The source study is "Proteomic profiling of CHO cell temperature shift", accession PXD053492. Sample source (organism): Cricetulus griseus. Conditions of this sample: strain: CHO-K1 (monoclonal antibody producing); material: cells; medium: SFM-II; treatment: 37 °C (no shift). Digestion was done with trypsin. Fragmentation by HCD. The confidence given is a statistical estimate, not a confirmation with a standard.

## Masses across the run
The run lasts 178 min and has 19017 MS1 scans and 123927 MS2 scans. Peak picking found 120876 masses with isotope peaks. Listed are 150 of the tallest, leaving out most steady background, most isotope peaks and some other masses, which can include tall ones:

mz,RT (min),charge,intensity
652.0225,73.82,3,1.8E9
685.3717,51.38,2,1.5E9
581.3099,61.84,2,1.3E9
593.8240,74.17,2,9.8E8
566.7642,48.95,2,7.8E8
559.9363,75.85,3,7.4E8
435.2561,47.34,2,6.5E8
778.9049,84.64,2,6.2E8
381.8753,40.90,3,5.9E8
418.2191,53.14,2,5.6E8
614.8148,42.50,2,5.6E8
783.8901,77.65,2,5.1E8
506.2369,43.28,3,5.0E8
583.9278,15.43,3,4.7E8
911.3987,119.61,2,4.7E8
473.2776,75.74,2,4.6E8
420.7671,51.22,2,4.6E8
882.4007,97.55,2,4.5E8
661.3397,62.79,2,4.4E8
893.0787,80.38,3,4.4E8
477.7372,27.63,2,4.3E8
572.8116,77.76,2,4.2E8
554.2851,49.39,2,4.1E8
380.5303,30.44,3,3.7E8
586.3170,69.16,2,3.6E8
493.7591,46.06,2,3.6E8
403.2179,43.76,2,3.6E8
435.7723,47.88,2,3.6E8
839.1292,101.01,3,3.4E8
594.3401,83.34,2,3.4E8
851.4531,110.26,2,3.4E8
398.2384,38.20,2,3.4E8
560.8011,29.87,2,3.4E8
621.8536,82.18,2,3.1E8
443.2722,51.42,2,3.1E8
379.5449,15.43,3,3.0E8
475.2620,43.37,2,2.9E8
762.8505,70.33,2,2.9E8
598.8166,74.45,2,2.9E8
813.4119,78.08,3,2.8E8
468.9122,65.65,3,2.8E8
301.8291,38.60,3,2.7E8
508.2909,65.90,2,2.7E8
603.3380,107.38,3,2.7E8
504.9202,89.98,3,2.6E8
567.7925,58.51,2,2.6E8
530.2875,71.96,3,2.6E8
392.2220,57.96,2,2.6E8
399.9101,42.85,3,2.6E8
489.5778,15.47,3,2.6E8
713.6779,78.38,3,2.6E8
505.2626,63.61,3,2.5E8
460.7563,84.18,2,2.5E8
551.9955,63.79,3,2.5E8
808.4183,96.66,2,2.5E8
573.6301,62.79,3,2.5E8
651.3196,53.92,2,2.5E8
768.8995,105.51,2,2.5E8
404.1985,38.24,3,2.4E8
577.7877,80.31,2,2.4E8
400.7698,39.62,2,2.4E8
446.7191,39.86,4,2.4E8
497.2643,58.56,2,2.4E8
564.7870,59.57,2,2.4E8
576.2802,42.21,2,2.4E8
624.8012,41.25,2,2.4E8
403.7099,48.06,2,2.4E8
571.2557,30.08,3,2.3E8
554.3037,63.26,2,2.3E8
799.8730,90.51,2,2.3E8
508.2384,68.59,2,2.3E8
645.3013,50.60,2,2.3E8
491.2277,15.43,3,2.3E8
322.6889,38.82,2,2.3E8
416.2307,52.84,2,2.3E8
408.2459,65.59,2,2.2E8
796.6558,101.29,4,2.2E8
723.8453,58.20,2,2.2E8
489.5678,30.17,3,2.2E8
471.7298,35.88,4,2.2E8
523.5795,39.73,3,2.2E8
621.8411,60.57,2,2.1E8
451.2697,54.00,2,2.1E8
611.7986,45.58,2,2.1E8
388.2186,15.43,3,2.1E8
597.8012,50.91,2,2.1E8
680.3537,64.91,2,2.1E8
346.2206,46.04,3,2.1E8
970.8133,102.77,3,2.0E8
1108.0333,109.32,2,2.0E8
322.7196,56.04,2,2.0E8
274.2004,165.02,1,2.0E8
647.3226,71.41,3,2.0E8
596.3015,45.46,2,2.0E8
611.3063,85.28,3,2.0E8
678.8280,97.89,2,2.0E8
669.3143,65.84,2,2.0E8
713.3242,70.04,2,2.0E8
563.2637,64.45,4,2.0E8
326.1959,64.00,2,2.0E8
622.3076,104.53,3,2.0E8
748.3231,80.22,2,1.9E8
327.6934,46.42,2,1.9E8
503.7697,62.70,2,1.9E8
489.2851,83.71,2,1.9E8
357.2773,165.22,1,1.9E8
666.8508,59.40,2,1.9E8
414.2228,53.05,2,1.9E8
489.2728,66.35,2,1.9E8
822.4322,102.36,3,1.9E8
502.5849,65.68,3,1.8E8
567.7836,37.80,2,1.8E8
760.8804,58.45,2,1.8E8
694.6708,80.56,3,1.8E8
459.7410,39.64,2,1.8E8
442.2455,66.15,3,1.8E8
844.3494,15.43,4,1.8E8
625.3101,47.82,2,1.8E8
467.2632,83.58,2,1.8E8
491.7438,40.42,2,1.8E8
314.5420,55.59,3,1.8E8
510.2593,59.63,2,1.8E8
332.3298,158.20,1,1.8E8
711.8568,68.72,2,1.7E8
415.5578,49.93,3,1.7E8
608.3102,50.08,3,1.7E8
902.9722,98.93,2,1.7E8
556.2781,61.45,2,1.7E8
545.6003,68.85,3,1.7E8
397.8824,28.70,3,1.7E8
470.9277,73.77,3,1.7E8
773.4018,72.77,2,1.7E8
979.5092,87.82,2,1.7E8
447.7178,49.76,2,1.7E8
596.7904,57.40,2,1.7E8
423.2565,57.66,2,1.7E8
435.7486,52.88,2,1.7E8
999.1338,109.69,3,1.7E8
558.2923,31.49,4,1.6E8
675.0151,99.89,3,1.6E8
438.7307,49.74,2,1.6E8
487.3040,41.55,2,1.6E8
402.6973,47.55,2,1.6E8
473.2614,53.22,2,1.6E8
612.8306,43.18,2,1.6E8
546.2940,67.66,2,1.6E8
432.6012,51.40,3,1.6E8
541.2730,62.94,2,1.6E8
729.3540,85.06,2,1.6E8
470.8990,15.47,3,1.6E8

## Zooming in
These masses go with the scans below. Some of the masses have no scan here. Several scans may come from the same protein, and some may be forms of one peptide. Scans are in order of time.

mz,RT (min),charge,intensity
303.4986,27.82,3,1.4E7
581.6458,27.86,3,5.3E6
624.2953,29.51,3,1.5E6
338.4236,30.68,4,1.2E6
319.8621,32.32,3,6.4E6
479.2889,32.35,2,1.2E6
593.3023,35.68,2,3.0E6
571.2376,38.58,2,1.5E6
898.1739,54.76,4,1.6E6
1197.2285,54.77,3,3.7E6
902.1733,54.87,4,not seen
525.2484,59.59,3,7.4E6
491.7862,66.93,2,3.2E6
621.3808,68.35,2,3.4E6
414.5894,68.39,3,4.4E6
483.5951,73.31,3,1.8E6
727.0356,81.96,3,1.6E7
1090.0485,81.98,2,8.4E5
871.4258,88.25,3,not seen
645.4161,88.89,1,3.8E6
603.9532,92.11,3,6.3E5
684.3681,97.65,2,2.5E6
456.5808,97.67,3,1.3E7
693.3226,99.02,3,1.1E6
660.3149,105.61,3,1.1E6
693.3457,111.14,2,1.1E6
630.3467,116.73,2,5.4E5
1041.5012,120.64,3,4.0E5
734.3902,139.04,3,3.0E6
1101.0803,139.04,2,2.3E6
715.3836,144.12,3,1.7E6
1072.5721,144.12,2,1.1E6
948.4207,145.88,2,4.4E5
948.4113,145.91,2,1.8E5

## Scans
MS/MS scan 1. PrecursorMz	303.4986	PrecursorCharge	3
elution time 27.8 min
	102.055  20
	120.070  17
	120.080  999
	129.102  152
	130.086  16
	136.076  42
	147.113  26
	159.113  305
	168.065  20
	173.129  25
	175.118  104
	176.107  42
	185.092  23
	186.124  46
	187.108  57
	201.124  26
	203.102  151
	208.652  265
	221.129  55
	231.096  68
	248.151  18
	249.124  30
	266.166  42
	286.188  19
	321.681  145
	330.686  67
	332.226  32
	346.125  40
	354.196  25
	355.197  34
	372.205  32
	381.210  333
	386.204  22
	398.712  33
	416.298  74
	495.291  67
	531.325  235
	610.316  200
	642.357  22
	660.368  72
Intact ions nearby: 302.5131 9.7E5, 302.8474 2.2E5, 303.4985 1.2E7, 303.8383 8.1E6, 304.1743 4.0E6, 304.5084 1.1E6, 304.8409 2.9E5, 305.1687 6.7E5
Possible identities:
1. FTEDLKR (99%)
From: Sodium/potassium-transporting ATPase subunit beta (Atp1b3, A0A8C2M508)
Fragment assignments:
imm(E) 102.055
imm(F) 120.080
y(1) 175.118
internal-TE-28 203.102
y(3)(2+) 208.652
a(2) 221.129
internal-TE 231.096
b(2) 249.124
y(4)(2+) 266.166
y(2)-17 286.188
y(5)-18(2+) 321.681
y(5)(2+) 330.686
internal-TED 346.125
y(6)-18(2+) 372.205
y(6)(2+) 381.210
y(3) 416.298
y(4) 531.325
y(5)-18 642.357
y(5) 660.368

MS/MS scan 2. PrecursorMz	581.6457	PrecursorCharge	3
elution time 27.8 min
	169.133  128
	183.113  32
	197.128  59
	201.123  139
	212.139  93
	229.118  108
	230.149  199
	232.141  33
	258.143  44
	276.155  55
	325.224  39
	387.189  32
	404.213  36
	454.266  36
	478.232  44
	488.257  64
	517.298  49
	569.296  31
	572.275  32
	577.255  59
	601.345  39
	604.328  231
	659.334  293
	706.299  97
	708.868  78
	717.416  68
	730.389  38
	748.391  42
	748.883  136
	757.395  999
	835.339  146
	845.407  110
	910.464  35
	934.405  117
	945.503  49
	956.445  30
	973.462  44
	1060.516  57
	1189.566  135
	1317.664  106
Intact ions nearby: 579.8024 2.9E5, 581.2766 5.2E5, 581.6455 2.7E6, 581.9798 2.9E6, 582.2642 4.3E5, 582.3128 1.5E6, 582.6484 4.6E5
Possible identities:
1. TKPVKEDNNLSLQEK (99%)
From: Ras GTPase-activating-like protein IQGAP1 (Iqgap1, A0A8C2MPD4)
Fragment assignments:
internal-PV-28 169.133
internal-LS-18 183.113
internal-PV 197.128
internal-LS 201.123
b(2)-18 212.139
b(2) 230.149
y(2)-18 258.143
y(2) 276.155
internal-KPV 325.224
y(3)-17 387.189
y(3) 404.213
internal-PVKE 454.266
y(4) 517.298
internal-PVKED 569.296
y(5) 604.328
y(11)(2+) 659.334
y(12)(2+) 708.868
y(6) 717.416
y(13)-18(2+) 748.391
y(13)-17(2+) 748.883
y(13)(2+) 757.395
y(8) 945.503
y(9) 1060.516
y(10) 1189.566
y(11) 1317.664

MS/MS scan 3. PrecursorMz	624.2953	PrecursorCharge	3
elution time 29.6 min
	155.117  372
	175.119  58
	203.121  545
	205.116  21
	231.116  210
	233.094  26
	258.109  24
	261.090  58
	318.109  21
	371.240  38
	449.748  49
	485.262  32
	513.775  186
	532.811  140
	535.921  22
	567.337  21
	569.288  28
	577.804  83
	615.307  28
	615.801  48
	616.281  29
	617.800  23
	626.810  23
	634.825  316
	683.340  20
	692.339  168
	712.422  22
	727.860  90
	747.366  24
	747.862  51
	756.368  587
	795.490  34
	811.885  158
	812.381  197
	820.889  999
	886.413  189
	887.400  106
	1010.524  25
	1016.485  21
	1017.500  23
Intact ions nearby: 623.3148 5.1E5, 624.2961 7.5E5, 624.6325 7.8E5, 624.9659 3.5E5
Possible identities:
1. VMEGADNQGAGEQGRPVR (99%)
From: Y box protein 1 (Ybx1, A0A8C2LH34)
Fragment assignments:
y(1) 175.119
a(2) 203.121
b(2) 231.116
internal-ME-28 233.094
internal-EQ 258.109
internal-ME 261.090
internal-MEG 318.109
y(3) 371.240
y(8)(2+) 449.748
y(9)(2+) 485.262
y(10)(2+) 513.775
y(5)-17 567.337
y(11)-17(2+) 569.288
y(11)(2+) 577.804
y(12)(2+) 634.825
y(13)-18(2+) 683.340
y(13)(2+) 692.339
y(6) 712.422
y(14)(2+) 727.860
y(15)-18(2+) 747.366
y(15)-17(2+) 747.862
y(15)(2+) 756.368
y(16)-18(2+) 811.885
y(16)-17(2+) 812.381
y(16)(2+) 820.889
y(17)(2+) 886.413

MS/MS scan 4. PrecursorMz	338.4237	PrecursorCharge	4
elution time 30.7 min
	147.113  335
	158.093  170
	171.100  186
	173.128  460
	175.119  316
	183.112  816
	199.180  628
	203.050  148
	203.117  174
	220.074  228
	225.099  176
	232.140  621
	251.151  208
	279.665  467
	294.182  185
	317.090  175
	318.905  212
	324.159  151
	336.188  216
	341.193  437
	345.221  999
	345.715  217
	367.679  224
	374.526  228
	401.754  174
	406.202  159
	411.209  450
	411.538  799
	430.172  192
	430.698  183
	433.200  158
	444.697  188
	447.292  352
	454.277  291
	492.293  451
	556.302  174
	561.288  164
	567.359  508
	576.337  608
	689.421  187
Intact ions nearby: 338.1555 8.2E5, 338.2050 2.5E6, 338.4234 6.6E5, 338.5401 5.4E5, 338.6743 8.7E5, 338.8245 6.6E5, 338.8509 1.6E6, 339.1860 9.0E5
Possible identities:
1. TQDDRDKFLGR (99%)
From: Sodium/potassium-transporting ATPase subunit beta (Atp1b3, A0A8C2M508)
Fragment assignments:
y(1)-17 158.093
y(1) 175.119
y(2) 232.140
y(8)(3+) 336.188
y(3) 345.221
y(9)(3+) 374.526
y(4) 492.293
y(9)(2+) 561.288

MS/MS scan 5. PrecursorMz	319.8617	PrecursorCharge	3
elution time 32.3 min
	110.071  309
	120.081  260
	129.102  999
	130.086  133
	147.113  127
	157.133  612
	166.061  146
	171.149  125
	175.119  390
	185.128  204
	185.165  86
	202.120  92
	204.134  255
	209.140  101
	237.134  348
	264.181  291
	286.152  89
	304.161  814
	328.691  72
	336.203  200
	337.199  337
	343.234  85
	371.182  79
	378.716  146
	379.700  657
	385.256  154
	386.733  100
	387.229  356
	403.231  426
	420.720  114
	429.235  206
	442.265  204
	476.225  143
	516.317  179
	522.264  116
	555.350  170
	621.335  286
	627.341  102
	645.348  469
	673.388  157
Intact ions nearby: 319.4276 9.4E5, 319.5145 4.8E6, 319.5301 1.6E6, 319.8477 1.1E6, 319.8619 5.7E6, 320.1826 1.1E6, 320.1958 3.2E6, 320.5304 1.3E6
Possible identities:
1. ALKEIVER (99%)
From: Caprin-1 isoform X2 (Caprin1, A0A9J7JVV4)
Fragment assignments:
a(2) 157.133
y(1) 175.119
b(2) 185.128
y(3)(2+) 202.120
y(2)-18 286.152
y(2) 304.161
y(6)-17(2+) 378.716
y(6)(2+) 387.229
y(3) 403.231
b(4) 442.265
y(4) 516.317
b(5) 555.350
y(5)-18 627.341

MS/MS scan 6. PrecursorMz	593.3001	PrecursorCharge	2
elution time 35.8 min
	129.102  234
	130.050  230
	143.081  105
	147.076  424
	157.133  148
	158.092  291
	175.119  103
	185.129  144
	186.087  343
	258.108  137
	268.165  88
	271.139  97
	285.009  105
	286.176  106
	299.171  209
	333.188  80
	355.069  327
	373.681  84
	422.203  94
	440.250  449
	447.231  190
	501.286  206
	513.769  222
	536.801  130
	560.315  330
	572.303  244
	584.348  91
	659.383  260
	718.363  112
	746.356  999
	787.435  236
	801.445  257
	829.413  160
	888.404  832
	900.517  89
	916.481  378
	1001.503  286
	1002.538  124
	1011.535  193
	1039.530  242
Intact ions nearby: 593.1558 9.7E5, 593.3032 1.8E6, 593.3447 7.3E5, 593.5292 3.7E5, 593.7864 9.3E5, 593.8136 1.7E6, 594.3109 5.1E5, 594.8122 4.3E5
Possible identities:
1. RPQYSNPPVQ (50%)
From: Y box protein 1 (Ybx1, A0A8C2LH34), if the peptide is right
Fragment assignments:
y(1)-17 130.050
y(1) 147.076
b(6)(2+) 373.681
y(4) 440.250
a(6) 718.363
b(6) 746.356
a(9) 1011.535
b(9) 1039.530

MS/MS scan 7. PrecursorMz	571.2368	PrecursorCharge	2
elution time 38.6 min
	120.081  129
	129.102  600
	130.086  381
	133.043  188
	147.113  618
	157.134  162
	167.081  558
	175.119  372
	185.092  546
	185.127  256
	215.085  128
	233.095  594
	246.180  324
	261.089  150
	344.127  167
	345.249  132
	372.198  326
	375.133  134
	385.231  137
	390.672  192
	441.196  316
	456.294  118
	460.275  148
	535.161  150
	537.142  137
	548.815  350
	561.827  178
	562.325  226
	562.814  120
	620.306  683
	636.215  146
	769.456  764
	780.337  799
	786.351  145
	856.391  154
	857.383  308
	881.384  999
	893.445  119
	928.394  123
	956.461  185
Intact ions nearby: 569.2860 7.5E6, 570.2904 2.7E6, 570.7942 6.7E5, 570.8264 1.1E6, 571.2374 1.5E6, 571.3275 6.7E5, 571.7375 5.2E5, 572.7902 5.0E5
Possible identities:
1. EMTC[+57.0215]C[+57.0215]DVVK (99%)
From: Proteasome subunit alpha type (I79_020214, G3I9G7)
Fragment assignments:
y(1)-18 129.102
y(1)-17 130.086
imm(C(cam)) 133.043
y(1) 147.113
a(2) 233.095
y(2) 246.180
b(2) 261.089
b(3)-18 344.127
y(3) 345.249
internal-C[+57.0215]DV 375.133
y(6)(2+) 390.672
y(7)(2+) 441.196
y(4) 460.275
internal-C[+57.0215]C[+57.0215]DV 535.161
internal-TC[+57.0215]C[+57.0215]D 537.142
y(5) 620.306
y(6) 780.337
y(7) 881.384

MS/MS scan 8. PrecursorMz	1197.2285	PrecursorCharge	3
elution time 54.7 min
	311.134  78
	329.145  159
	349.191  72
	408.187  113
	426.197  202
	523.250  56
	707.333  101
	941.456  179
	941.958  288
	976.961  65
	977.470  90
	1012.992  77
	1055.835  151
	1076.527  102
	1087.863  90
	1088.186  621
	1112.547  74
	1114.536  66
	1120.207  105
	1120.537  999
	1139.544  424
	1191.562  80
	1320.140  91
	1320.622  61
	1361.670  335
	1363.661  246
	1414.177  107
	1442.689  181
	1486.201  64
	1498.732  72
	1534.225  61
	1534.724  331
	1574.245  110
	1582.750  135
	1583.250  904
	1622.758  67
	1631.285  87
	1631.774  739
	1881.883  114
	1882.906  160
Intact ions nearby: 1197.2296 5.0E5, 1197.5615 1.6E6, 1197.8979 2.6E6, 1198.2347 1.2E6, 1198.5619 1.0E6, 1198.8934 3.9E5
Possible identities:
1. SSGPPPPSGTSGSEAAAGAAAPASQHPATGTGAVQTEAMK (90%)
From: Caprin-1 isoform X2 (Caprin1, A0A9J7JVV4)
Fragment assignments:
b(4)-18 311.134
b(4) 329.145
y(3) 349.191
b(5)-18 408.187
b(5) 426.197
b(6) 523.250
b(8) 707.333
y(19)(2+) 941.456
y(19)(2+) iso1 941.958
y(23)(2+) 1076.527
y(37)(3+) 1120.207
precursor-17(3+) 1191.562
y(14) 1361.670
y(15) 1498.732
y(34)(2+) 1534.225
y(35)-17(2+) 1574.245
y(35)(2+) 1582.750
y(36)-17(2+) 1622.758
y(36)(2+) 1631.285
y(19) 1881.883

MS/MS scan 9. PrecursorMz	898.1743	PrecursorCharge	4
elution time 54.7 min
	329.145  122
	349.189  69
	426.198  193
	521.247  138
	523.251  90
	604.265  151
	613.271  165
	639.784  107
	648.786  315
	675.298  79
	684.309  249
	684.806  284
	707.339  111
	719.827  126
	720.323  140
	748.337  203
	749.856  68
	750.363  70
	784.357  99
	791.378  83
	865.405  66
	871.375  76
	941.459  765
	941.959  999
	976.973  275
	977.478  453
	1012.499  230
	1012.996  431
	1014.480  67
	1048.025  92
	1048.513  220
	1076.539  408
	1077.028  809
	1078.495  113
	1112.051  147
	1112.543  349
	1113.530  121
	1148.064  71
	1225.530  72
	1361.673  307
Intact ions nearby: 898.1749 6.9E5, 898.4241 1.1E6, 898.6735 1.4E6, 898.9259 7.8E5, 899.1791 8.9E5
The same neutral mass as scan 8, in a different charge state and at about the same time. The peaks in common include that scan's b(4), b(5), b(6), b(8), y(3), y(14), y(19)(2+) and y(23)(2+).
Possible identities:
1. SSGPPPPSGTSGSEAAAGAAAPASQHPATGTGAVQTEAMK (90%)
From: Caprin-1 isoform X2 (Caprin1, A0A9J7JVV4)
Fragment assignments:
b(4) 329.145
y(3) 349.189
b(5) 426.198
internal-PASQH 521.247
b(6) 523.251
b(8) 707.339
y(15)(2+) 749.856
y(15)(2+) iso1 750.363
b(10) 865.405
y(19)(2+) 941.459
y(19)(2+) iso1 941.959
y(20)(2+) 976.973
y(20)(2+) iso1 977.478
y(21)(2+) 1012.499
y(21)(2+) iso1 1012.996
y(22)(2+) 1048.025
y(23)(2+) 1076.539
b(13)-18 1078.495
y(24)(2+) 1112.051
y(24)(2+) iso1 1112.543
b(14) 1225.530
y(14) 1361.673

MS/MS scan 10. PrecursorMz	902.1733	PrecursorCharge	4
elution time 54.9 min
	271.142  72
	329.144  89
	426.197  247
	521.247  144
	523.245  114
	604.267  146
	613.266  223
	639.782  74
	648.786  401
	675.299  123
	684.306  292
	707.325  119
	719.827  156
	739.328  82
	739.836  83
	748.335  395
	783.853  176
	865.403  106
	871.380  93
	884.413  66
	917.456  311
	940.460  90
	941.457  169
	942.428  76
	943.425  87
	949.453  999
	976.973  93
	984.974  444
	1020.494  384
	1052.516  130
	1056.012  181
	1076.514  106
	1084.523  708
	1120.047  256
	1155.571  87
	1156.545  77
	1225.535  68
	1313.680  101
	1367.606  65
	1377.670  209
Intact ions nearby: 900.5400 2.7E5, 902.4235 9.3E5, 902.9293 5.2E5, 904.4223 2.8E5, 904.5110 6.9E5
Compared with scan 9, the neutral mass is about 16.00 Da heavier. Shared peaks include scan 9's b(4), b(5), b(6), b(8), b(10) and b(14). Moved by the same mass, divided by the ion's charge: scan 9's y(14) to 1377.670, y(19)(2+) to 949.453, y(20)(2+) to 984.974, y(21)(2+) to 1020.494, y(22)(2+) to 1056.012.
Possible identities:
1. SSGPPPPSGTSGSEAAAGAAAPASQHPATGTGAVQTEAM[+15.9949]K (90%)
From: Caprin-1 isoform X2 (Caprin1, A0A9J7JVV4)
Fragment assignments:
internal-AAAG 271.142
b(4) 329.144
b(5) 426.197
internal-PASQH 521.247
b(6) 523.245
b(8) 707.325
b(10) 865.403
y(19)-64(2+) 917.456
y(19)-18(2+) 940.460
y(19)(2+) 949.453
y(20)(2+) 984.974
y(21)(2+) 1020.494
y(23)-64(2+) 1052.516
y(22)(2+) 1056.012
y(23)(2+) 1084.523
y(24)(2+) 1120.047
y(25)(2+) 1155.571
b(14) 1225.535
b(16) 1367.606
y(14) 1377.670

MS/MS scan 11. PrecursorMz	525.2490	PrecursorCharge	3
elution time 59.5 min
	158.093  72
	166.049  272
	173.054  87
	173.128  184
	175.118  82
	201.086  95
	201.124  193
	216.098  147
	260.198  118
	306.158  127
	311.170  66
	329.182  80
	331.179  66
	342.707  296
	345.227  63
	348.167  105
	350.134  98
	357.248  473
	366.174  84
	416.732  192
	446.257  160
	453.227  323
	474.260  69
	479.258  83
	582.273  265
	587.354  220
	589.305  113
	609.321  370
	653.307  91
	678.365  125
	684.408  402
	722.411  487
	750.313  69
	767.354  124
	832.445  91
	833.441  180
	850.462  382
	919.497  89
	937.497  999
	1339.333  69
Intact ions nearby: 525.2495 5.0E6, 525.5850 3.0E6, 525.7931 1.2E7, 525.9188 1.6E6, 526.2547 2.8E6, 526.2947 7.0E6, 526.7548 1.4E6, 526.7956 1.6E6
Possible identities:
1. EVHIQAENAEFMR (99%)
From: Heme oxygenase (Hmox1, G3IAI6)
Fragment assignments:
y(1)-17 158.093
y(1) 175.118
a(2) 201.124
y(2) 306.158
b(3)-18 348.167
b(3) 366.174
y(3) 453.227
b(4) 479.258
y(4) 582.273
b(5)-18 589.305
y(5) 653.307
b(6) 678.365
y(6)-17 750.313
y(6) 767.354
Looks chimeric with: ISQLYGELK, charge 2, m/z 525.80; its peaks: y(2) 260.198, b(3) 329.182, y(4) 446.257, y(5) 609.321, y(6) 722.411, y(7) 850.462, y(8) 937.497

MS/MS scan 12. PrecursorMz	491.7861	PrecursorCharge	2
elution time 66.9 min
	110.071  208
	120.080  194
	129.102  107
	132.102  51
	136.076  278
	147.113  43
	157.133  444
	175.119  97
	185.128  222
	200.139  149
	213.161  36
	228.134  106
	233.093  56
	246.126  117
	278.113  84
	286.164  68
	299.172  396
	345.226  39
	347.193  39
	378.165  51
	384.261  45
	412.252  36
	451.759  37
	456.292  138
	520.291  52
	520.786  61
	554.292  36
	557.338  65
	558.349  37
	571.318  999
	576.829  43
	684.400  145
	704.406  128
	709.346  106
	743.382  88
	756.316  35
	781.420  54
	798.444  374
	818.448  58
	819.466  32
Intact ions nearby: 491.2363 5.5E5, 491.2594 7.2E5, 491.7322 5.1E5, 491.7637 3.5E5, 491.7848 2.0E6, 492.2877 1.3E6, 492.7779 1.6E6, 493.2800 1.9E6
Possible identities:
1. ALNLPEVAR (99%)
From: UDP-glucose 6-dehydrogenase (LOC100770435, A0A8C2MC28)
Fragment assignments:
a(2) 157.133
y(1) 175.119
b(2) 185.128
internal-LN-28 200.139
internal-LN 228.134
y(5)(2+) 286.164
b(3) 299.172
y(3) 345.226
a(4) 384.261
b(4) 412.252
y(5)-17 554.292
y(5) 571.318
y(6) 684.400
y(7)-17 781.420
y(7) 798.444

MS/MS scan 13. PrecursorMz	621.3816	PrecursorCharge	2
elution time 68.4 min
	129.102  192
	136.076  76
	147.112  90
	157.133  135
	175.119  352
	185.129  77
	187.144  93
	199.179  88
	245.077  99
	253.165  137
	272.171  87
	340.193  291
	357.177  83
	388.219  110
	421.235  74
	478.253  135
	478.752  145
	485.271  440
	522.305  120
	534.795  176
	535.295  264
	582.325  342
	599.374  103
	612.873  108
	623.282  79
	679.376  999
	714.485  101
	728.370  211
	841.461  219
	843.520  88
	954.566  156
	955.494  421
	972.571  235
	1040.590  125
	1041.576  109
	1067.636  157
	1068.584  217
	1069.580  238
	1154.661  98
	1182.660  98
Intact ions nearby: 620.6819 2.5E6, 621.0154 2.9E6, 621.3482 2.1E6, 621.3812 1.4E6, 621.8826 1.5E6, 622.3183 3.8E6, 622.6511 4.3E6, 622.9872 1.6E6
Possible identities:
1. LREEVITLIR (99%)
From: Ras GTPase-activating-like protein IQGAP1 (Iqgap1, A0A8C2MPD4)
Fragment assignments:
y(1) 175.119
b(2)-17 253.165
b(7)(2+) 421.235
precursor-17(2+) 612.873
y(6) 714.485
y(7) 843.520
b(8) 954.566
y(8) 972.571
b(9) 1067.636

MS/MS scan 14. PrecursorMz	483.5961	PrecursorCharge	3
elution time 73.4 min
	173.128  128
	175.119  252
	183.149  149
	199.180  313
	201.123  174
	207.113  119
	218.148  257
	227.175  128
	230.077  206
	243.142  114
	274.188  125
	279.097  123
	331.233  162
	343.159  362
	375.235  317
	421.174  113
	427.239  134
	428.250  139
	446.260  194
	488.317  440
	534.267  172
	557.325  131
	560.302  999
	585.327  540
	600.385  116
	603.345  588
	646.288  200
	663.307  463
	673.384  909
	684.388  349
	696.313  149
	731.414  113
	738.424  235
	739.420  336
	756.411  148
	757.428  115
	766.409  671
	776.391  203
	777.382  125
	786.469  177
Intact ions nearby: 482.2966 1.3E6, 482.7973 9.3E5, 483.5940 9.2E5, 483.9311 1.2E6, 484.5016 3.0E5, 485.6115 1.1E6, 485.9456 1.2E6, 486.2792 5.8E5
Possible identities:
1. NKYQELINDIAK (99%)
From: Ras GTPase-activating-like protein IQGAP1 (Iqgap1, A0A8C2MPD4)
Fragment assignments:
y(2)-17 201.123
y(2) 218.148
b(2) 243.142
y(3) 331.233
internal-IND 343.159
y(4)-18 428.250
y(4) 446.260
b(4) 534.267
y(5) 560.302
b(5)-17 646.288
b(5) 663.307
y(6) 673.384
b(6) 776.391
y(7) 786.469
Looks chimeric with: KVEEVVYDLSIR, charge 3, m/z 483.93; its peaks: y(1) 175.119, y(3) 375.235, y(4) 488.317, y(5) 603.345, b(6) 684.388, y(6) 766.409

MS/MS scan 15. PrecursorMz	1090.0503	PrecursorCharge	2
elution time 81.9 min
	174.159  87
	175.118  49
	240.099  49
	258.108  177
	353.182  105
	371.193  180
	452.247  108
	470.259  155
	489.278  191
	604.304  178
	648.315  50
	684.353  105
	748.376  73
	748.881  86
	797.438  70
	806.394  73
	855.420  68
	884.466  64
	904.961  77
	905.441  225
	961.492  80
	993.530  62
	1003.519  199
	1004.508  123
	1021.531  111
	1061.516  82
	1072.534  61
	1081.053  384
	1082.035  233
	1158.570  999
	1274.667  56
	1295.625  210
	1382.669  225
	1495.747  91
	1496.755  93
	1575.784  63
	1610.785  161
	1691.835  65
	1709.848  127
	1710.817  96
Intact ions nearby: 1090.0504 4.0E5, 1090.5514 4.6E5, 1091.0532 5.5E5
Possible identities:
1. EQIVVDLSHPGVSVDDQVSR (99%)
From: UDP-glucose 6-dehydrogenase (LOC100770435, A0A8C2MC28)
Fragment assignments:
y(1) 175.118
b(2)-18 240.099
b(2) 258.108
b(3)-18 353.182
b(3) 371.193
b(4)-18 452.247
b(4) 470.259
y(4) 489.278
y(5) 604.304
y(12)(2+) 648.315
b(6) 684.353
y(14)(2+) 748.376
y(14)(2+) iso1 748.881
b(7) 797.438
y(16)(2+) 855.420
b(8) 884.466
y(17)(2+) 904.961
y(8) 905.441
y(18)(2+) 961.492
a(9) 993.530
b(9)-18 1003.519
y(9) 1004.508
b(9) 1021.531
y(10) 1061.516
precursor-18(2+) 1081.053
y(11) 1158.570
b(12) 1274.667
y(12) 1295.625
y(13) 1382.669
y(14) 1495.747
y(14) iso1 1496.755
b(15) 1575.784
y(15) 1610.785
y(16)-18 1691.835
y(16) 1709.848

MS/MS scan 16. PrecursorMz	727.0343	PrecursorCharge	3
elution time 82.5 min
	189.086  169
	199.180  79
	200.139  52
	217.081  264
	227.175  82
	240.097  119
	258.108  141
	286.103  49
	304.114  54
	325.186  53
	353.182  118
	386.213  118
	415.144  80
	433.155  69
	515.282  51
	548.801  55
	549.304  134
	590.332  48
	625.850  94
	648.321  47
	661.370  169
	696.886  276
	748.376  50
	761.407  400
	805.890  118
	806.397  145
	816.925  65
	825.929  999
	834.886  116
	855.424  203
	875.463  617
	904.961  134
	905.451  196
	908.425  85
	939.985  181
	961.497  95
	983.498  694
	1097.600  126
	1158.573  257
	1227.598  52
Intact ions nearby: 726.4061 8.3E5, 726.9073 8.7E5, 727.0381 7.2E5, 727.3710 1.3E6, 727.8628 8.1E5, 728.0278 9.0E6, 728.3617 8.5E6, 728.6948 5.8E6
Same neutral mass as scan 15, in a different charge state. The peaks in common include scan 15's b(2), y(11), y(12)(2+), y(14)(2+), y(16)(2+), y(17)(2+) and y(18)(2+).
Possible identities:
1. EQIVVDLSHPGVSVDDQVSR (90%)
From: UDP-glucose 6-dehydrogenase (LOC100770435, A0A8C2MC28)
Fragment assignments:
b(2)-18 240.097
b(2) 258.108
b(3)-18 353.182
y(12)(2+) 648.321
y(14)(2+) 748.376
y(15)(2+) 805.890
y(15)(2+) iso1 806.397
y(16)(2+) 855.424
y(17)(2+) 904.961
y(18)(2+) 961.497
y(11) 1158.573

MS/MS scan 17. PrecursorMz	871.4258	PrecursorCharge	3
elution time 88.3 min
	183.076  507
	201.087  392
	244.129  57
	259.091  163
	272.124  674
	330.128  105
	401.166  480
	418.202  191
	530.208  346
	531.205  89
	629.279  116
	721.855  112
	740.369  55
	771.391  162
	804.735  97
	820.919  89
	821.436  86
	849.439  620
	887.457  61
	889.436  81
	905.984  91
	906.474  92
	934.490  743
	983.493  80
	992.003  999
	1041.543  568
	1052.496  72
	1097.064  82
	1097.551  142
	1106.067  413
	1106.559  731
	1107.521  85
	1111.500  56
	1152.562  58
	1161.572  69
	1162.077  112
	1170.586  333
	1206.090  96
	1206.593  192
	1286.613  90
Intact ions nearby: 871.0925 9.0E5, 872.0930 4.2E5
Possible identities:
1. [+43.0058]-SAAEEVDGLGVVRPHYGSVLDNER (55%)
From: Ras GTPase-activating-like protein IQGAP1 (Iqgap1, A0A8C2MPD4), if the peptide is right
Fragment assignments:
internal-AE-18 183.076
internal-AE 201.087
internal-GSV 244.129
internal-EE 259.091
internal-AAE 272.124
internal-AEE 330.128
internal-AAEE 401.166
y(3) 418.202
b(5) 531.205
y(5)-17 629.279
y(12)(2+) 721.855
y(13)(2+) 771.391
y(14)(2+) 820.919
y(15)(2+) 849.439
y(8) 889.436
y(16)(2+) 905.984
y(17)(2+) 934.490
y(18)-17(2+) 983.493
y(18)(2+) 992.003
y(19)(2+) 1041.543
y(9) 1052.496
y(20)-18(2+) 1097.064
y(20)-17(2+) 1097.551
y(20)(2+) 1106.067
b(12)-18 1152.562
y(21)-18(2+) 1161.572
y(21)-17(2+) 1162.077
y(22)(2+) 1206.090
y(22)(2+) iso1 1206.593
y(11) 1286.613

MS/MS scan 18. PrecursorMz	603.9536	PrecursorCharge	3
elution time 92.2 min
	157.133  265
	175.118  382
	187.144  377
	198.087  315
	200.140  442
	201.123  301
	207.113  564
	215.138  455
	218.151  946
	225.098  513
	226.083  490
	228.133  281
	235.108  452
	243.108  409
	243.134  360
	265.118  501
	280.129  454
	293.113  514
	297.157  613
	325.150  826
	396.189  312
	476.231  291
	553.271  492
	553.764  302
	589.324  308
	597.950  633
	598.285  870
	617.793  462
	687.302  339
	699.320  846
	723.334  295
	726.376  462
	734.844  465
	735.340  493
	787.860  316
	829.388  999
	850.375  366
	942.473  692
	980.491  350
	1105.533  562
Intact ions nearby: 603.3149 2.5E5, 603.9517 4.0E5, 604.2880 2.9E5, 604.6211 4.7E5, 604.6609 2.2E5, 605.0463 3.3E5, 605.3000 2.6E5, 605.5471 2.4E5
Possible identities:
1. QNVAYEYLCHLEEAK (99%)
From: Ras GTPase-activating-like protein IQGAP1 (Iqgap1, A0A8C2MPD4)
Fragment assignments:
y(2)-18 200.140
y(2)-17 201.123
internal-AY-28 207.113
internal-LE-28 215.138
y(2) 218.151
b(2)-18 225.098
b(2)-17 226.083
internal-AY 235.108
b(2) 243.108
internal-LE 243.134
internal-YE-28 265.118
internal-YE 293.113
b(3)-17 325.150
b(4)-17 396.189
y(4) 476.231
y(9)(2+) 553.271
y(5) 589.324
precursor-18(3+) 597.950
precursor-17(3+) 598.285
y(10)(2+) 617.793
b(6)-18 687.302
y(11)(2+) 699.320
b(12)-18(2+) 723.334
y(6) 726.376
y(12)(2+) 734.844
y(12)(2+) iso1 735.340
b(13)-18(2+) 787.860
y(7) 829.388
b(7)-18 850.375
y(8) 942.473
y(9) 1105.533

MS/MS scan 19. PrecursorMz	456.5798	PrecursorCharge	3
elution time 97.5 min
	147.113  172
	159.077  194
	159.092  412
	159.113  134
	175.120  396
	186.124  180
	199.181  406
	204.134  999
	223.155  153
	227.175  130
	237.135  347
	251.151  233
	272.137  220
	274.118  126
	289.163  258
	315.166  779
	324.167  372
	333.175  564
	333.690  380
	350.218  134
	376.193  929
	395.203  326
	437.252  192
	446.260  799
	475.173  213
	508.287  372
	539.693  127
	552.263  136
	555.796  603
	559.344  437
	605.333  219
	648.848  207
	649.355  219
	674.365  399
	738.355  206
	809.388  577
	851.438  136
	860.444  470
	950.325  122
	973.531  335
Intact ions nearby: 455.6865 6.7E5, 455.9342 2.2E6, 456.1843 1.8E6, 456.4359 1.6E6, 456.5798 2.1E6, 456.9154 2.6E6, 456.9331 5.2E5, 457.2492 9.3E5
Possible identities:
1. ASVHLWDLLEGK (99%)
From: Caprin-1 isoform X2 (Caprin1, A0A9J7JVV4)
Fragment assignments:
y(1) 147.113
b(2) 159.077
imm(W) 159.092
y(2)-18 186.124
internal-LL-28 199.181
y(2) 204.134
internal-HL-28 223.155
internal-LL 227.175
internal-VH 237.135
internal-HL 251.151
y(3)-18 315.166
internal-SVH 324.167
y(3) 333.175
internal-VHL 350.218
b(4) 395.203
internal-SVHL 437.252
y(4) 446.260
b(5) 508.287
y(9)(2+) 555.796
y(5) 559.344
y(10)(2+) 605.333
y(11)(2+) 648.848
y(11)(2+) iso1 649.355
y(6) 674.365
b(7) 809.388
y(7) 860.444
y(8) 973.531

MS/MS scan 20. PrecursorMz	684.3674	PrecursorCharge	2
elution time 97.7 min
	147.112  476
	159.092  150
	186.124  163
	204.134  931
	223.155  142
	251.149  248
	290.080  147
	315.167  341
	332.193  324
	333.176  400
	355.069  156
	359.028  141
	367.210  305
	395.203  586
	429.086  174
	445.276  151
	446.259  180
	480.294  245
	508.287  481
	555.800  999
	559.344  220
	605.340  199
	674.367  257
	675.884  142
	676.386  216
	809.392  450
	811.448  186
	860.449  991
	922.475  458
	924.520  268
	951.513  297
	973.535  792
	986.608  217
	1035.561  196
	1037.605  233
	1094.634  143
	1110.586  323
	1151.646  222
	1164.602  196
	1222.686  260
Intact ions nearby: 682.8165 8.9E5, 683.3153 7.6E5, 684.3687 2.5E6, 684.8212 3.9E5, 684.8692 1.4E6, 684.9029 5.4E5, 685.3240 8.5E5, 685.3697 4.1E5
Same neutral mass as scan 19, at another charge and at about the same time. The peaks in common include that scan's y(2), y(3), y(4), y(5), y(6), y(7), y(8) and y(9)(2+).
Possible identities:
1. ASVHLWDLLEGK (99%)
From: Caprin-1 isoform X2 (Caprin1, A0A9J7JVV4)
Fragment assignments:
y(1) 147.112
imm(W) 159.092
y(2)-18 186.124
y(2) 204.134
internal-HL-28 223.155
internal-HL 251.149
y(3)-18 315.167
y(3) 333.176
a(4) 367.210
b(4) 395.203
y(4) 446.259
a(5) 480.294
b(5) 508.287
y(9)(2+) 555.800
y(5) 559.344
y(6) 674.367
b(7) 809.392
y(7) 860.449
b(8) 922.475
y(8) 973.535
b(9) 1035.561
y(9) 1110.586
b(10) 1164.602

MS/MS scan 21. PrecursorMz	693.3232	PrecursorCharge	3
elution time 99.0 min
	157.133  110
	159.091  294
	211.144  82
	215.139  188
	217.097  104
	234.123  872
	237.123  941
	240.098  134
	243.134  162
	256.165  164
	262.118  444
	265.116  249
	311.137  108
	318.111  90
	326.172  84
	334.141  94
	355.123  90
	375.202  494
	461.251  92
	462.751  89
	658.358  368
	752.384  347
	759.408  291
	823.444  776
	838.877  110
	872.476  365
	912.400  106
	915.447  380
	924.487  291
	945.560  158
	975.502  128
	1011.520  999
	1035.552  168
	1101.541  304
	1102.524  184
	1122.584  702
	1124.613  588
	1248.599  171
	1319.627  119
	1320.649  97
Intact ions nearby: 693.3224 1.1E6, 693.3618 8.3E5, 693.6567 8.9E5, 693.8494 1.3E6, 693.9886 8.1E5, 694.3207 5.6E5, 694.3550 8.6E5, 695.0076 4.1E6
Possible identities:
1. AALEQDMAFWYGPHWQK (90%)
From: Heme oxygenase (Hmox1, G3IAI6)
Fragment assignments:
imm(W) 159.091
b(3) 256.165
y(3) 461.251
y(6) 752.384
y(13)-17(2+) 838.877
y(7) 915.447
y(8) 1101.541
y(9) 1248.599
y(10) 1319.627
Looks chimeric with: NFLSTPQFLYR, charge 2, m/z 693.36; its peaks: b(2) 262.118, b(3) 375.202, y(6) 823.444, y(8) 1011.520, y(9) 1124.613

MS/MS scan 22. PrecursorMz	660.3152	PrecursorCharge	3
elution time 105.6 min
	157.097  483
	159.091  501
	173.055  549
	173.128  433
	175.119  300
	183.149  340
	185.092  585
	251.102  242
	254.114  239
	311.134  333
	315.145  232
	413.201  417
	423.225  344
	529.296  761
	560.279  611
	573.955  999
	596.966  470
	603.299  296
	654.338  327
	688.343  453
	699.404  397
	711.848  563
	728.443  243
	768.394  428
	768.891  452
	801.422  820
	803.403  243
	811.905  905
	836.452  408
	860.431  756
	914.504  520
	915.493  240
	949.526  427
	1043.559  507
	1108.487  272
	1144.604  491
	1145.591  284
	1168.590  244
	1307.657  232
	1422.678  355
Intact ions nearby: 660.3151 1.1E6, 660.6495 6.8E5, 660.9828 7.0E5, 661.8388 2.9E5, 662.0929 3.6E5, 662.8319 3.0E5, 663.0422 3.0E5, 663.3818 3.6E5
Possible identities:
1. GDSPSIDYTELLQHFEK (99%)
From: Protein VAC14 homolog (Vac14, A0A8C2LDW7)
Fragment assignments:
internal-SP-28 157.097
b(2) 173.055
internal-SP 185.092
internal-PSID 413.201
y(3) 423.225
y(4) 560.279
y(14)(3+) 573.955
y(10)(2+) 654.338
y(5) 688.343
y(11)(2+) 711.848
y(12)(2+) 768.394
y(12)(2+) iso1 768.891
y(6) 801.422
y(13)-17(2+) 803.403
y(13)(2+) 811.905
y(14)(2+) 860.431
y(7) 914.504
y(8) 1043.559
y(9) 1144.604
y(10) 1307.657
y(11) 1422.678

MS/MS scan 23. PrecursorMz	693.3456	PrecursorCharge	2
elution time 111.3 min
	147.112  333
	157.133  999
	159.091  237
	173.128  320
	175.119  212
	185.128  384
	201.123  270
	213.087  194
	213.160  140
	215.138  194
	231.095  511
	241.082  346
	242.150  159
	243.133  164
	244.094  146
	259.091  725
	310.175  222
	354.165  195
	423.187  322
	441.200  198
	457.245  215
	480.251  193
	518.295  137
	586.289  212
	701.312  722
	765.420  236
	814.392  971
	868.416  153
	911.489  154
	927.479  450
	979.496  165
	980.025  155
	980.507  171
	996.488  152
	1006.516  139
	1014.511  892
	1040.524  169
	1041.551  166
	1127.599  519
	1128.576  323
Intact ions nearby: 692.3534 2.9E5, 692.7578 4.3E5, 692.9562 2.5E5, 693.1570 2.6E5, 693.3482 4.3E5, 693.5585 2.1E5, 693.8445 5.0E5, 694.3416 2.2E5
Possible identities:
1. EELSLLDEFYK (99%)
From: Caprin-1 isoform X2 (Caprin1, A0A9J7JVV4)
Fragment assignments:
y(1) 147.112
internal-LS-28 173.128
internal-LS 201.123
internal-EL-28 215.138
a(2) 231.095
b(2)-18 241.082
internal-EL 243.133
b(2) 259.091
y(2) 310.175
b(3)-18 354.165
b(4)-18 441.200
y(3) 457.245
y(4) 586.289
y(5) 701.312
y(6) 814.392
y(7) 927.479
y(8) 1014.511
y(9) 1127.599

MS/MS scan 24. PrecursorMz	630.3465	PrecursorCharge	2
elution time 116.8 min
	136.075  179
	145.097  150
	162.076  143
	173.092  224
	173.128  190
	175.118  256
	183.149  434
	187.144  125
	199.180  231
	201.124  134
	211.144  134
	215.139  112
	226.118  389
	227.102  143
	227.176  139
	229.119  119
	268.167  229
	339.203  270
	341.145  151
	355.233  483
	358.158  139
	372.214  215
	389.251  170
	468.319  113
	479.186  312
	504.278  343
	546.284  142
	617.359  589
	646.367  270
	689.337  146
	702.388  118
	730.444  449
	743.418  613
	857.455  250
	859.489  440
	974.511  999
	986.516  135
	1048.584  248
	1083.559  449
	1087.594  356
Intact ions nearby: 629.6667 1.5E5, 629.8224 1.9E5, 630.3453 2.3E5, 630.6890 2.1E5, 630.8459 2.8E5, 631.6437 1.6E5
Possible identities:
1. ATLDELLDTLR (99%)
From: Centrosomal protein of 131 kDa isoform X1 (Cep131, A0A9J7JNT5)
Fragment assignments:
a(2) 145.097
b(2) 173.092
y(1) 175.118
b(3)-18 268.167
internal-LDE 358.158
y(3) 389.251
y(4) 504.278
y(5) 617.359
y(6) 730.444
y(7) 859.489
y(8) 974.511
y(9) 1087.594
Looks chimeric with: LIQIPQLPENPPNFLR, charge 3, m/z 630.36; its peaks: b(2) 227.176, b(3) 355.233, b(4) 468.319, y(5) 646.367, y(6) 743.418, y(7) 857.455, y(9) 1083.559

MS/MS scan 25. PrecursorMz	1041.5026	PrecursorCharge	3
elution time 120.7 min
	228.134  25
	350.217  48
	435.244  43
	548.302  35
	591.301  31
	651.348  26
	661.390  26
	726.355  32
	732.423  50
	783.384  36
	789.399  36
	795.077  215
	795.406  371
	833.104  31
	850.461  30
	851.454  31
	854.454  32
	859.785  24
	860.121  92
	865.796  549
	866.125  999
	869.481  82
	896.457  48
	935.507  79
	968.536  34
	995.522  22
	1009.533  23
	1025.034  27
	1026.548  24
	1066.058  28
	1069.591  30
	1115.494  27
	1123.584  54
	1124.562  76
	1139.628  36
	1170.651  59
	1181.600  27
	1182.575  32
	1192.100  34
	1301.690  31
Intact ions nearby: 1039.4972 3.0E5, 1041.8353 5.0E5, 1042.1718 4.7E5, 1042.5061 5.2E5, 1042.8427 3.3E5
Possible identities: unknown

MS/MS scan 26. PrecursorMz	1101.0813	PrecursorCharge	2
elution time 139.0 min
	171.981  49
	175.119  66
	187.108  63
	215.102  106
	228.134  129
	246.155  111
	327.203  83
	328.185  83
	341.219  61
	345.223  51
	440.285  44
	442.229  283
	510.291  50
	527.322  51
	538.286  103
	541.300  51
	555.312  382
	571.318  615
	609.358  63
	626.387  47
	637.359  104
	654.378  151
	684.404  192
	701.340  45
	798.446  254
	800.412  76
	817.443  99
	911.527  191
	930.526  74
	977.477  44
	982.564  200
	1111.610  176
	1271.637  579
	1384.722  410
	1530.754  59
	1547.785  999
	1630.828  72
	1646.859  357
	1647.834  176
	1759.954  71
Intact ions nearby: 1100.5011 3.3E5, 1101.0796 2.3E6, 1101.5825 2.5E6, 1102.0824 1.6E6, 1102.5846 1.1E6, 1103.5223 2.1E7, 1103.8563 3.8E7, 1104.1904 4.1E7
Relative to scan 12, this peptide measures about 1218.59 Da heavier. Shared peaks include that scan's y(1), y(3), y(5), y(6) and y(7).
Possible identities:
1. DVLNLVYLC[+57.0215]EALNLPEVAR (99%)
From: UDP-glucose 6-dehydrogenase (LOC100770435, A0A8C2MC28)
Fragment assignments:
y(1) 175.119
a(2) 187.108
b(2) 215.102
internal-LN 228.134
y(2) 246.155
internal-VLN 327.203
b(3) 328.185
internal-LNL 341.219
y(3) 345.223
internal-VLNL 440.285
b(4) 442.229
b(5)-17 538.286
b(5) 555.312
y(5) 571.318
a(6) 626.387
b(6)-17 637.359
b(6) 654.378
y(6) 684.404
y(7) 798.446
b(7)-17 800.412
b(7) 817.443
y(8) 911.527
b(8) 930.526
y(9) 982.564
y(10) 1111.610
y(11) 1271.637
y(12) 1384.722
y(13)-17 1530.754
y(13) 1547.785
y(14) 1646.859

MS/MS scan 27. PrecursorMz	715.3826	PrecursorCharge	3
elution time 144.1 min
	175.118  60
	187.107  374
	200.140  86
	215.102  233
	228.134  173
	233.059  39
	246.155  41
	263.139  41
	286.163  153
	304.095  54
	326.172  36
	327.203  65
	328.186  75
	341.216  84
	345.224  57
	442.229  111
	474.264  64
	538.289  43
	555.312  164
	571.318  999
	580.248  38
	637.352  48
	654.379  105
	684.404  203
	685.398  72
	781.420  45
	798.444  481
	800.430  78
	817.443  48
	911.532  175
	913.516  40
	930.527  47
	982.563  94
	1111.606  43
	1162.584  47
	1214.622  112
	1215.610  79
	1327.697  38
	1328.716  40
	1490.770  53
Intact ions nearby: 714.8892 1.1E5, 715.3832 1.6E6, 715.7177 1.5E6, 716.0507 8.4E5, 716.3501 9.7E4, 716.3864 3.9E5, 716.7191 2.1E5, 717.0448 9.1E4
Compared with scan 26, the neutral mass is about 57.02 Da lighter. Recurring here: scan 26's y(2), y(3), y(5), y(6), y(7), y(8), y(9) and y(10). Shifted by that mass: that scan's y(11) to 1214.622, y(12) to 1327.697, y(13) to 1490.770.
Possible identities:
1. DVLNLVYLCEALNLPEVAR (99%)
From: UDP-glucose 6-dehydrogenase (LOC100770435, A0A8C2MC28)
Fragment assignments:
y(1) 175.118
a(2) 187.107
internal-LN-28 200.140
b(2) 215.102
internal-LN 228.134
internal-CE 233.059
y(2) 246.155
internal-VY 263.139
y(5)(2+) 286.163
internal-CEA 304.095
internal-PEV 326.172
internal-VLN 327.203
b(3) 328.186
internal-LNL 341.216
y(3) 345.224
b(4) 442.229
y(4) 474.264
b(5)-17 538.289
b(5) 555.312
y(5) 571.318
b(6)-17 637.352
b(6) 654.379
y(6) 684.404
y(7)-17 781.420
y(7) 798.444
b(7) 817.443
y(8) 911.532
b(8) 930.527
y(9) 982.563
y(10) 1111.606
b(10) 1162.584
y(11) 1214.622
b(11)-18 1215.610
y(12) 1327.697
y(13) 1490.770

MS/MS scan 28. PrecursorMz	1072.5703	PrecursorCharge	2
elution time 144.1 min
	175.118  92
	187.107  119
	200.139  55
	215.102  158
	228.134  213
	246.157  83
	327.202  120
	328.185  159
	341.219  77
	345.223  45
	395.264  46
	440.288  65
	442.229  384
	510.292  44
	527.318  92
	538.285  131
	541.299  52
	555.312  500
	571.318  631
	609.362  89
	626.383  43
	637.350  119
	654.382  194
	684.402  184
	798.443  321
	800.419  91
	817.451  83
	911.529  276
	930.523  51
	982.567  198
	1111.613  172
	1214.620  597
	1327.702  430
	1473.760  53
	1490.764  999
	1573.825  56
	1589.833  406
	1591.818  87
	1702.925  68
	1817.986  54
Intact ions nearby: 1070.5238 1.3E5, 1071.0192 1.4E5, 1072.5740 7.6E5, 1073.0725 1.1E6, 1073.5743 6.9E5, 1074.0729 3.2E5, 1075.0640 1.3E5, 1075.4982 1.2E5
Same neutral mass as scan 27, at another charge and at about the same time. The peaks in common include scan 27's y(6), y(7), y(8), y(9), y(10), y(11), y(12) and y(13).
Possible identities:
1. DVLNLVYLCEALNLPEVAR (99%)
From: UDP-glucose 6-dehydrogenase (LOC100770435, A0A8C2MC28)
Fragment assignments:
y(1) 175.118
a(2) 187.107
internal-LN-28 200.139
b(2) 215.102
internal-LN 228.134
y(2) 246.157
internal-VLN 327.202
b(3) 328.185
internal-LNL 341.219
y(3) 345.223
internal-VLNL 440.288
b(4) 442.229
a(5) 527.318
b(5)-17 538.285
b(5) 555.312
y(5) 571.318
a(6) 626.383
b(6)-17 637.350
b(6) 654.382
y(6) 684.402
y(7) 798.443
b(7)-17 800.419
b(7) 817.451
y(8) 911.529
b(8) 930.523
y(9) 982.567
y(10) 1111.613
y(11) 1214.620
y(12) 1327.702
y(13) 1490.764
b(14) 1573.825
y(14) 1589.833
y(15) 1702.925

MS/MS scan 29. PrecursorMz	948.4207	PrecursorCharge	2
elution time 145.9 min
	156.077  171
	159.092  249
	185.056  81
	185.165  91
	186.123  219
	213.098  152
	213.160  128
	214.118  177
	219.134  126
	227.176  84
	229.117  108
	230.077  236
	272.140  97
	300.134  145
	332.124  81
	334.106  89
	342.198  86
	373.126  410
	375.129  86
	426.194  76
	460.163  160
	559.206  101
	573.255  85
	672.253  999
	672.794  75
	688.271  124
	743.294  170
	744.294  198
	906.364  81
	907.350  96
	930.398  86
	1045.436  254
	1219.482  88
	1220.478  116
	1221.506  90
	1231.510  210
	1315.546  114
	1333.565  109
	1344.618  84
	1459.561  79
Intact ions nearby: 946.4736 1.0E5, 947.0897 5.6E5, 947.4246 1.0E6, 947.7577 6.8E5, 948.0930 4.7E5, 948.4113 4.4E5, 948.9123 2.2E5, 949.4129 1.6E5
Possible identities:
1. NVTEEDLEDWLDSMIS (90%)
From: Cell death regulator Aven isoform X2 (Aven, A0A9J7JT49)
Fragment assignments:
imm(W) 159.092
a(2) 186.123
b(2) 214.118
y(2) 219.134
internal-DSM 334.106
b(4)-18 426.194
b(5) 573.255
b(6) 688.271
b(8) 930.398
b(9) 1045.436
b(10) 1231.510
b(11) 1344.618

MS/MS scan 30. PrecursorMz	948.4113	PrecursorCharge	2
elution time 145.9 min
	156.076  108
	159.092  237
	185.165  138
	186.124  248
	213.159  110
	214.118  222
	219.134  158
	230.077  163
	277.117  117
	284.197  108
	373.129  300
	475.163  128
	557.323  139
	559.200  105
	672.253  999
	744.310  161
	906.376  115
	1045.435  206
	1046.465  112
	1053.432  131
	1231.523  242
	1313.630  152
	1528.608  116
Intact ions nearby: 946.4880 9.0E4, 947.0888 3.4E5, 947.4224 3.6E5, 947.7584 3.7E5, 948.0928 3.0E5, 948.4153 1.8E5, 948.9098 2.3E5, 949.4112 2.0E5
Same precursor as scan 29 and at about the same time. Recurring here: that scan's b(2), b(9), b(10) and y(2).
Possible identities:
1. NVTEEDLEDWLDSMIS (90%)
From: Cell death regulator Aven isoform X2 (Aven, A0A9J7JT49)
Fragment assignments:
imm(W) 159.092
a(2) 186.124
b(2) 214.118
y(2) 219.134
b(9) 1045.435
b(10) 1231.523

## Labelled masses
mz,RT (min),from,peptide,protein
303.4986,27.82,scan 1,FTEDLKR,Atp1b3
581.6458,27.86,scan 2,TKPVKEDNNLSLQEK,Iqgap1
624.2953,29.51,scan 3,VMEGADNQGAGEQGRPVR,Ybx1
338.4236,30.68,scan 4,TQDDRDKFLGR,Atp1b3
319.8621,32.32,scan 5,ALKEIVER,Caprin1
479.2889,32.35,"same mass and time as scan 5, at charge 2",ALKEIVER,Caprin1
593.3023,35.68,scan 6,RPQYSNPPVQ (uncertain),"Ybx1, if the peptide is right"
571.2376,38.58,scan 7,EMTC[+57.0215]C[+57.0215]DVVK,Proteasome subunit alpha type (G3I9G7)
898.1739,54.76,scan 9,SSGPPPPSGTSGSEAAAGAAAPASQHPATGTGAVQTEAMK,Caprin1
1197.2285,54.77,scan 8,SSGPPPPSGTSGSEAAAGAAAPASQHPATGTGAVQTEAMK,Caprin1
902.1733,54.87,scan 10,SSGPPPPSGTSGSEAAAGAAAPASQHPATGTGAVQTEAM[+15.9949]K,Caprin1
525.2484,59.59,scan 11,EVHIQAENAEFMR,Hmox1
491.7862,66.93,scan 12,ALNLPEVAR,UDP-glucose 6-dehydrogenase (A0A8C2MC28)
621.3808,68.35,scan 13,LREEVITLIR,Iqgap1
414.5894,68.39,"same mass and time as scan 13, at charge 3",LREEVITLIR,Iqgap1
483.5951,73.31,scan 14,NKYQELINDIAK,Iqgap1
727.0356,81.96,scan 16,EQIVVDLSHPGVSVDDQVSR,UDP-glucose 6-dehydrogenase (A0A8C2MC28)
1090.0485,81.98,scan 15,EQIVVDLSHPGVSVDDQVSR,UDP-glucose 6-dehydrogenase (A0A8C2MC28)
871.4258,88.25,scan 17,[+43.0058]-SAAEEVDGLGVVRPHYGSVLDNER (uncertain),"Iqgap1, if the peptide is right"
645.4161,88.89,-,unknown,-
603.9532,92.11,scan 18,QNVAYEYLCHLEEAK,Iqgap1
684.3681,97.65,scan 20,ASVHLWDLLEGK,Caprin1
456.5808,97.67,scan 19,ASVHLWDLLEGK,Caprin1
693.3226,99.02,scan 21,AALEQDMAFWYGPHWQK,Hmox1
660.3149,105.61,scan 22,GDSPSIDYTELLQHFEK,Vac14
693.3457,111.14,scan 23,EELSLLDEFYK,Caprin1
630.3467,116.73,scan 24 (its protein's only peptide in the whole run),ATLDELLDTLR,Cep131 (rests on one peptide)
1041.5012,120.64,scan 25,unknown,-
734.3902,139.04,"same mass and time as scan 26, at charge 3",DVLNLVYLC[+57.0215]EALNLPEVAR,UDP-glucose 6-dehydrogenase (A0A8C2MC28)
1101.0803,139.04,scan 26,DVLNLVYLC[+57.0215]EALNLPEVAR,UDP-glucose 6-dehydrogenase (A0A8C2MC28)
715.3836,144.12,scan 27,DVLNLVYLCEALNLPEVAR,UDP-glucose 6-dehydrogenase (A0A8C2MC28)
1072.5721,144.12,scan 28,DVLNLVYLCEALNLPEVAR,UDP-glucose 6-dehydrogenase (A0A8C2MC28)
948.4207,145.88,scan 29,NVTEEDLEDWLDSMIS,Aven
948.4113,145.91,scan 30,NVTEEDLEDWLDSMIS,Aven

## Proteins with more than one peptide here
- Scans 1 and 4: 2 peptides of Sodium/potassium-transporting ATPase subunit beta (Atp1b3, A0A8C2M508). These scans cover residues 106-112 and 260-270 of its 279 residues.
- Scans 2, 13, 14 and 18: 4 peptides of Ras GTPase-activating-like protein IQGAP1 (Iqgap1, A0A8C2MPD4). These scans cover residues 37-51, 892-901, 1441-1455 and 1476-1487 of its 1657 residues. Scan 17 may belong here too.
- Scans 5, 8, 9, 10, 19, 20 and 23: 4 peptides of Caprin-1 isoform X2 (Caprin1, A0A9J7JVV4). These scans cover residues 14-53, 179-189, 208-219 and 230-237 of its 707 residues.
- Scans 11 and 21: 2 peptides of Heme oxygenase (Hmox1, G3IAI6). These scans cover residues 24-36 and 88-104 of its 290 residues.
- Scans 12, 15, 16, 26, 27 and 28: 3 peptides of UDP-glucose 6-dehydrogenase (LOC100770435, A0A8C2MC28). These scans cover residues 280-298 and 374-393 of its 493 residues.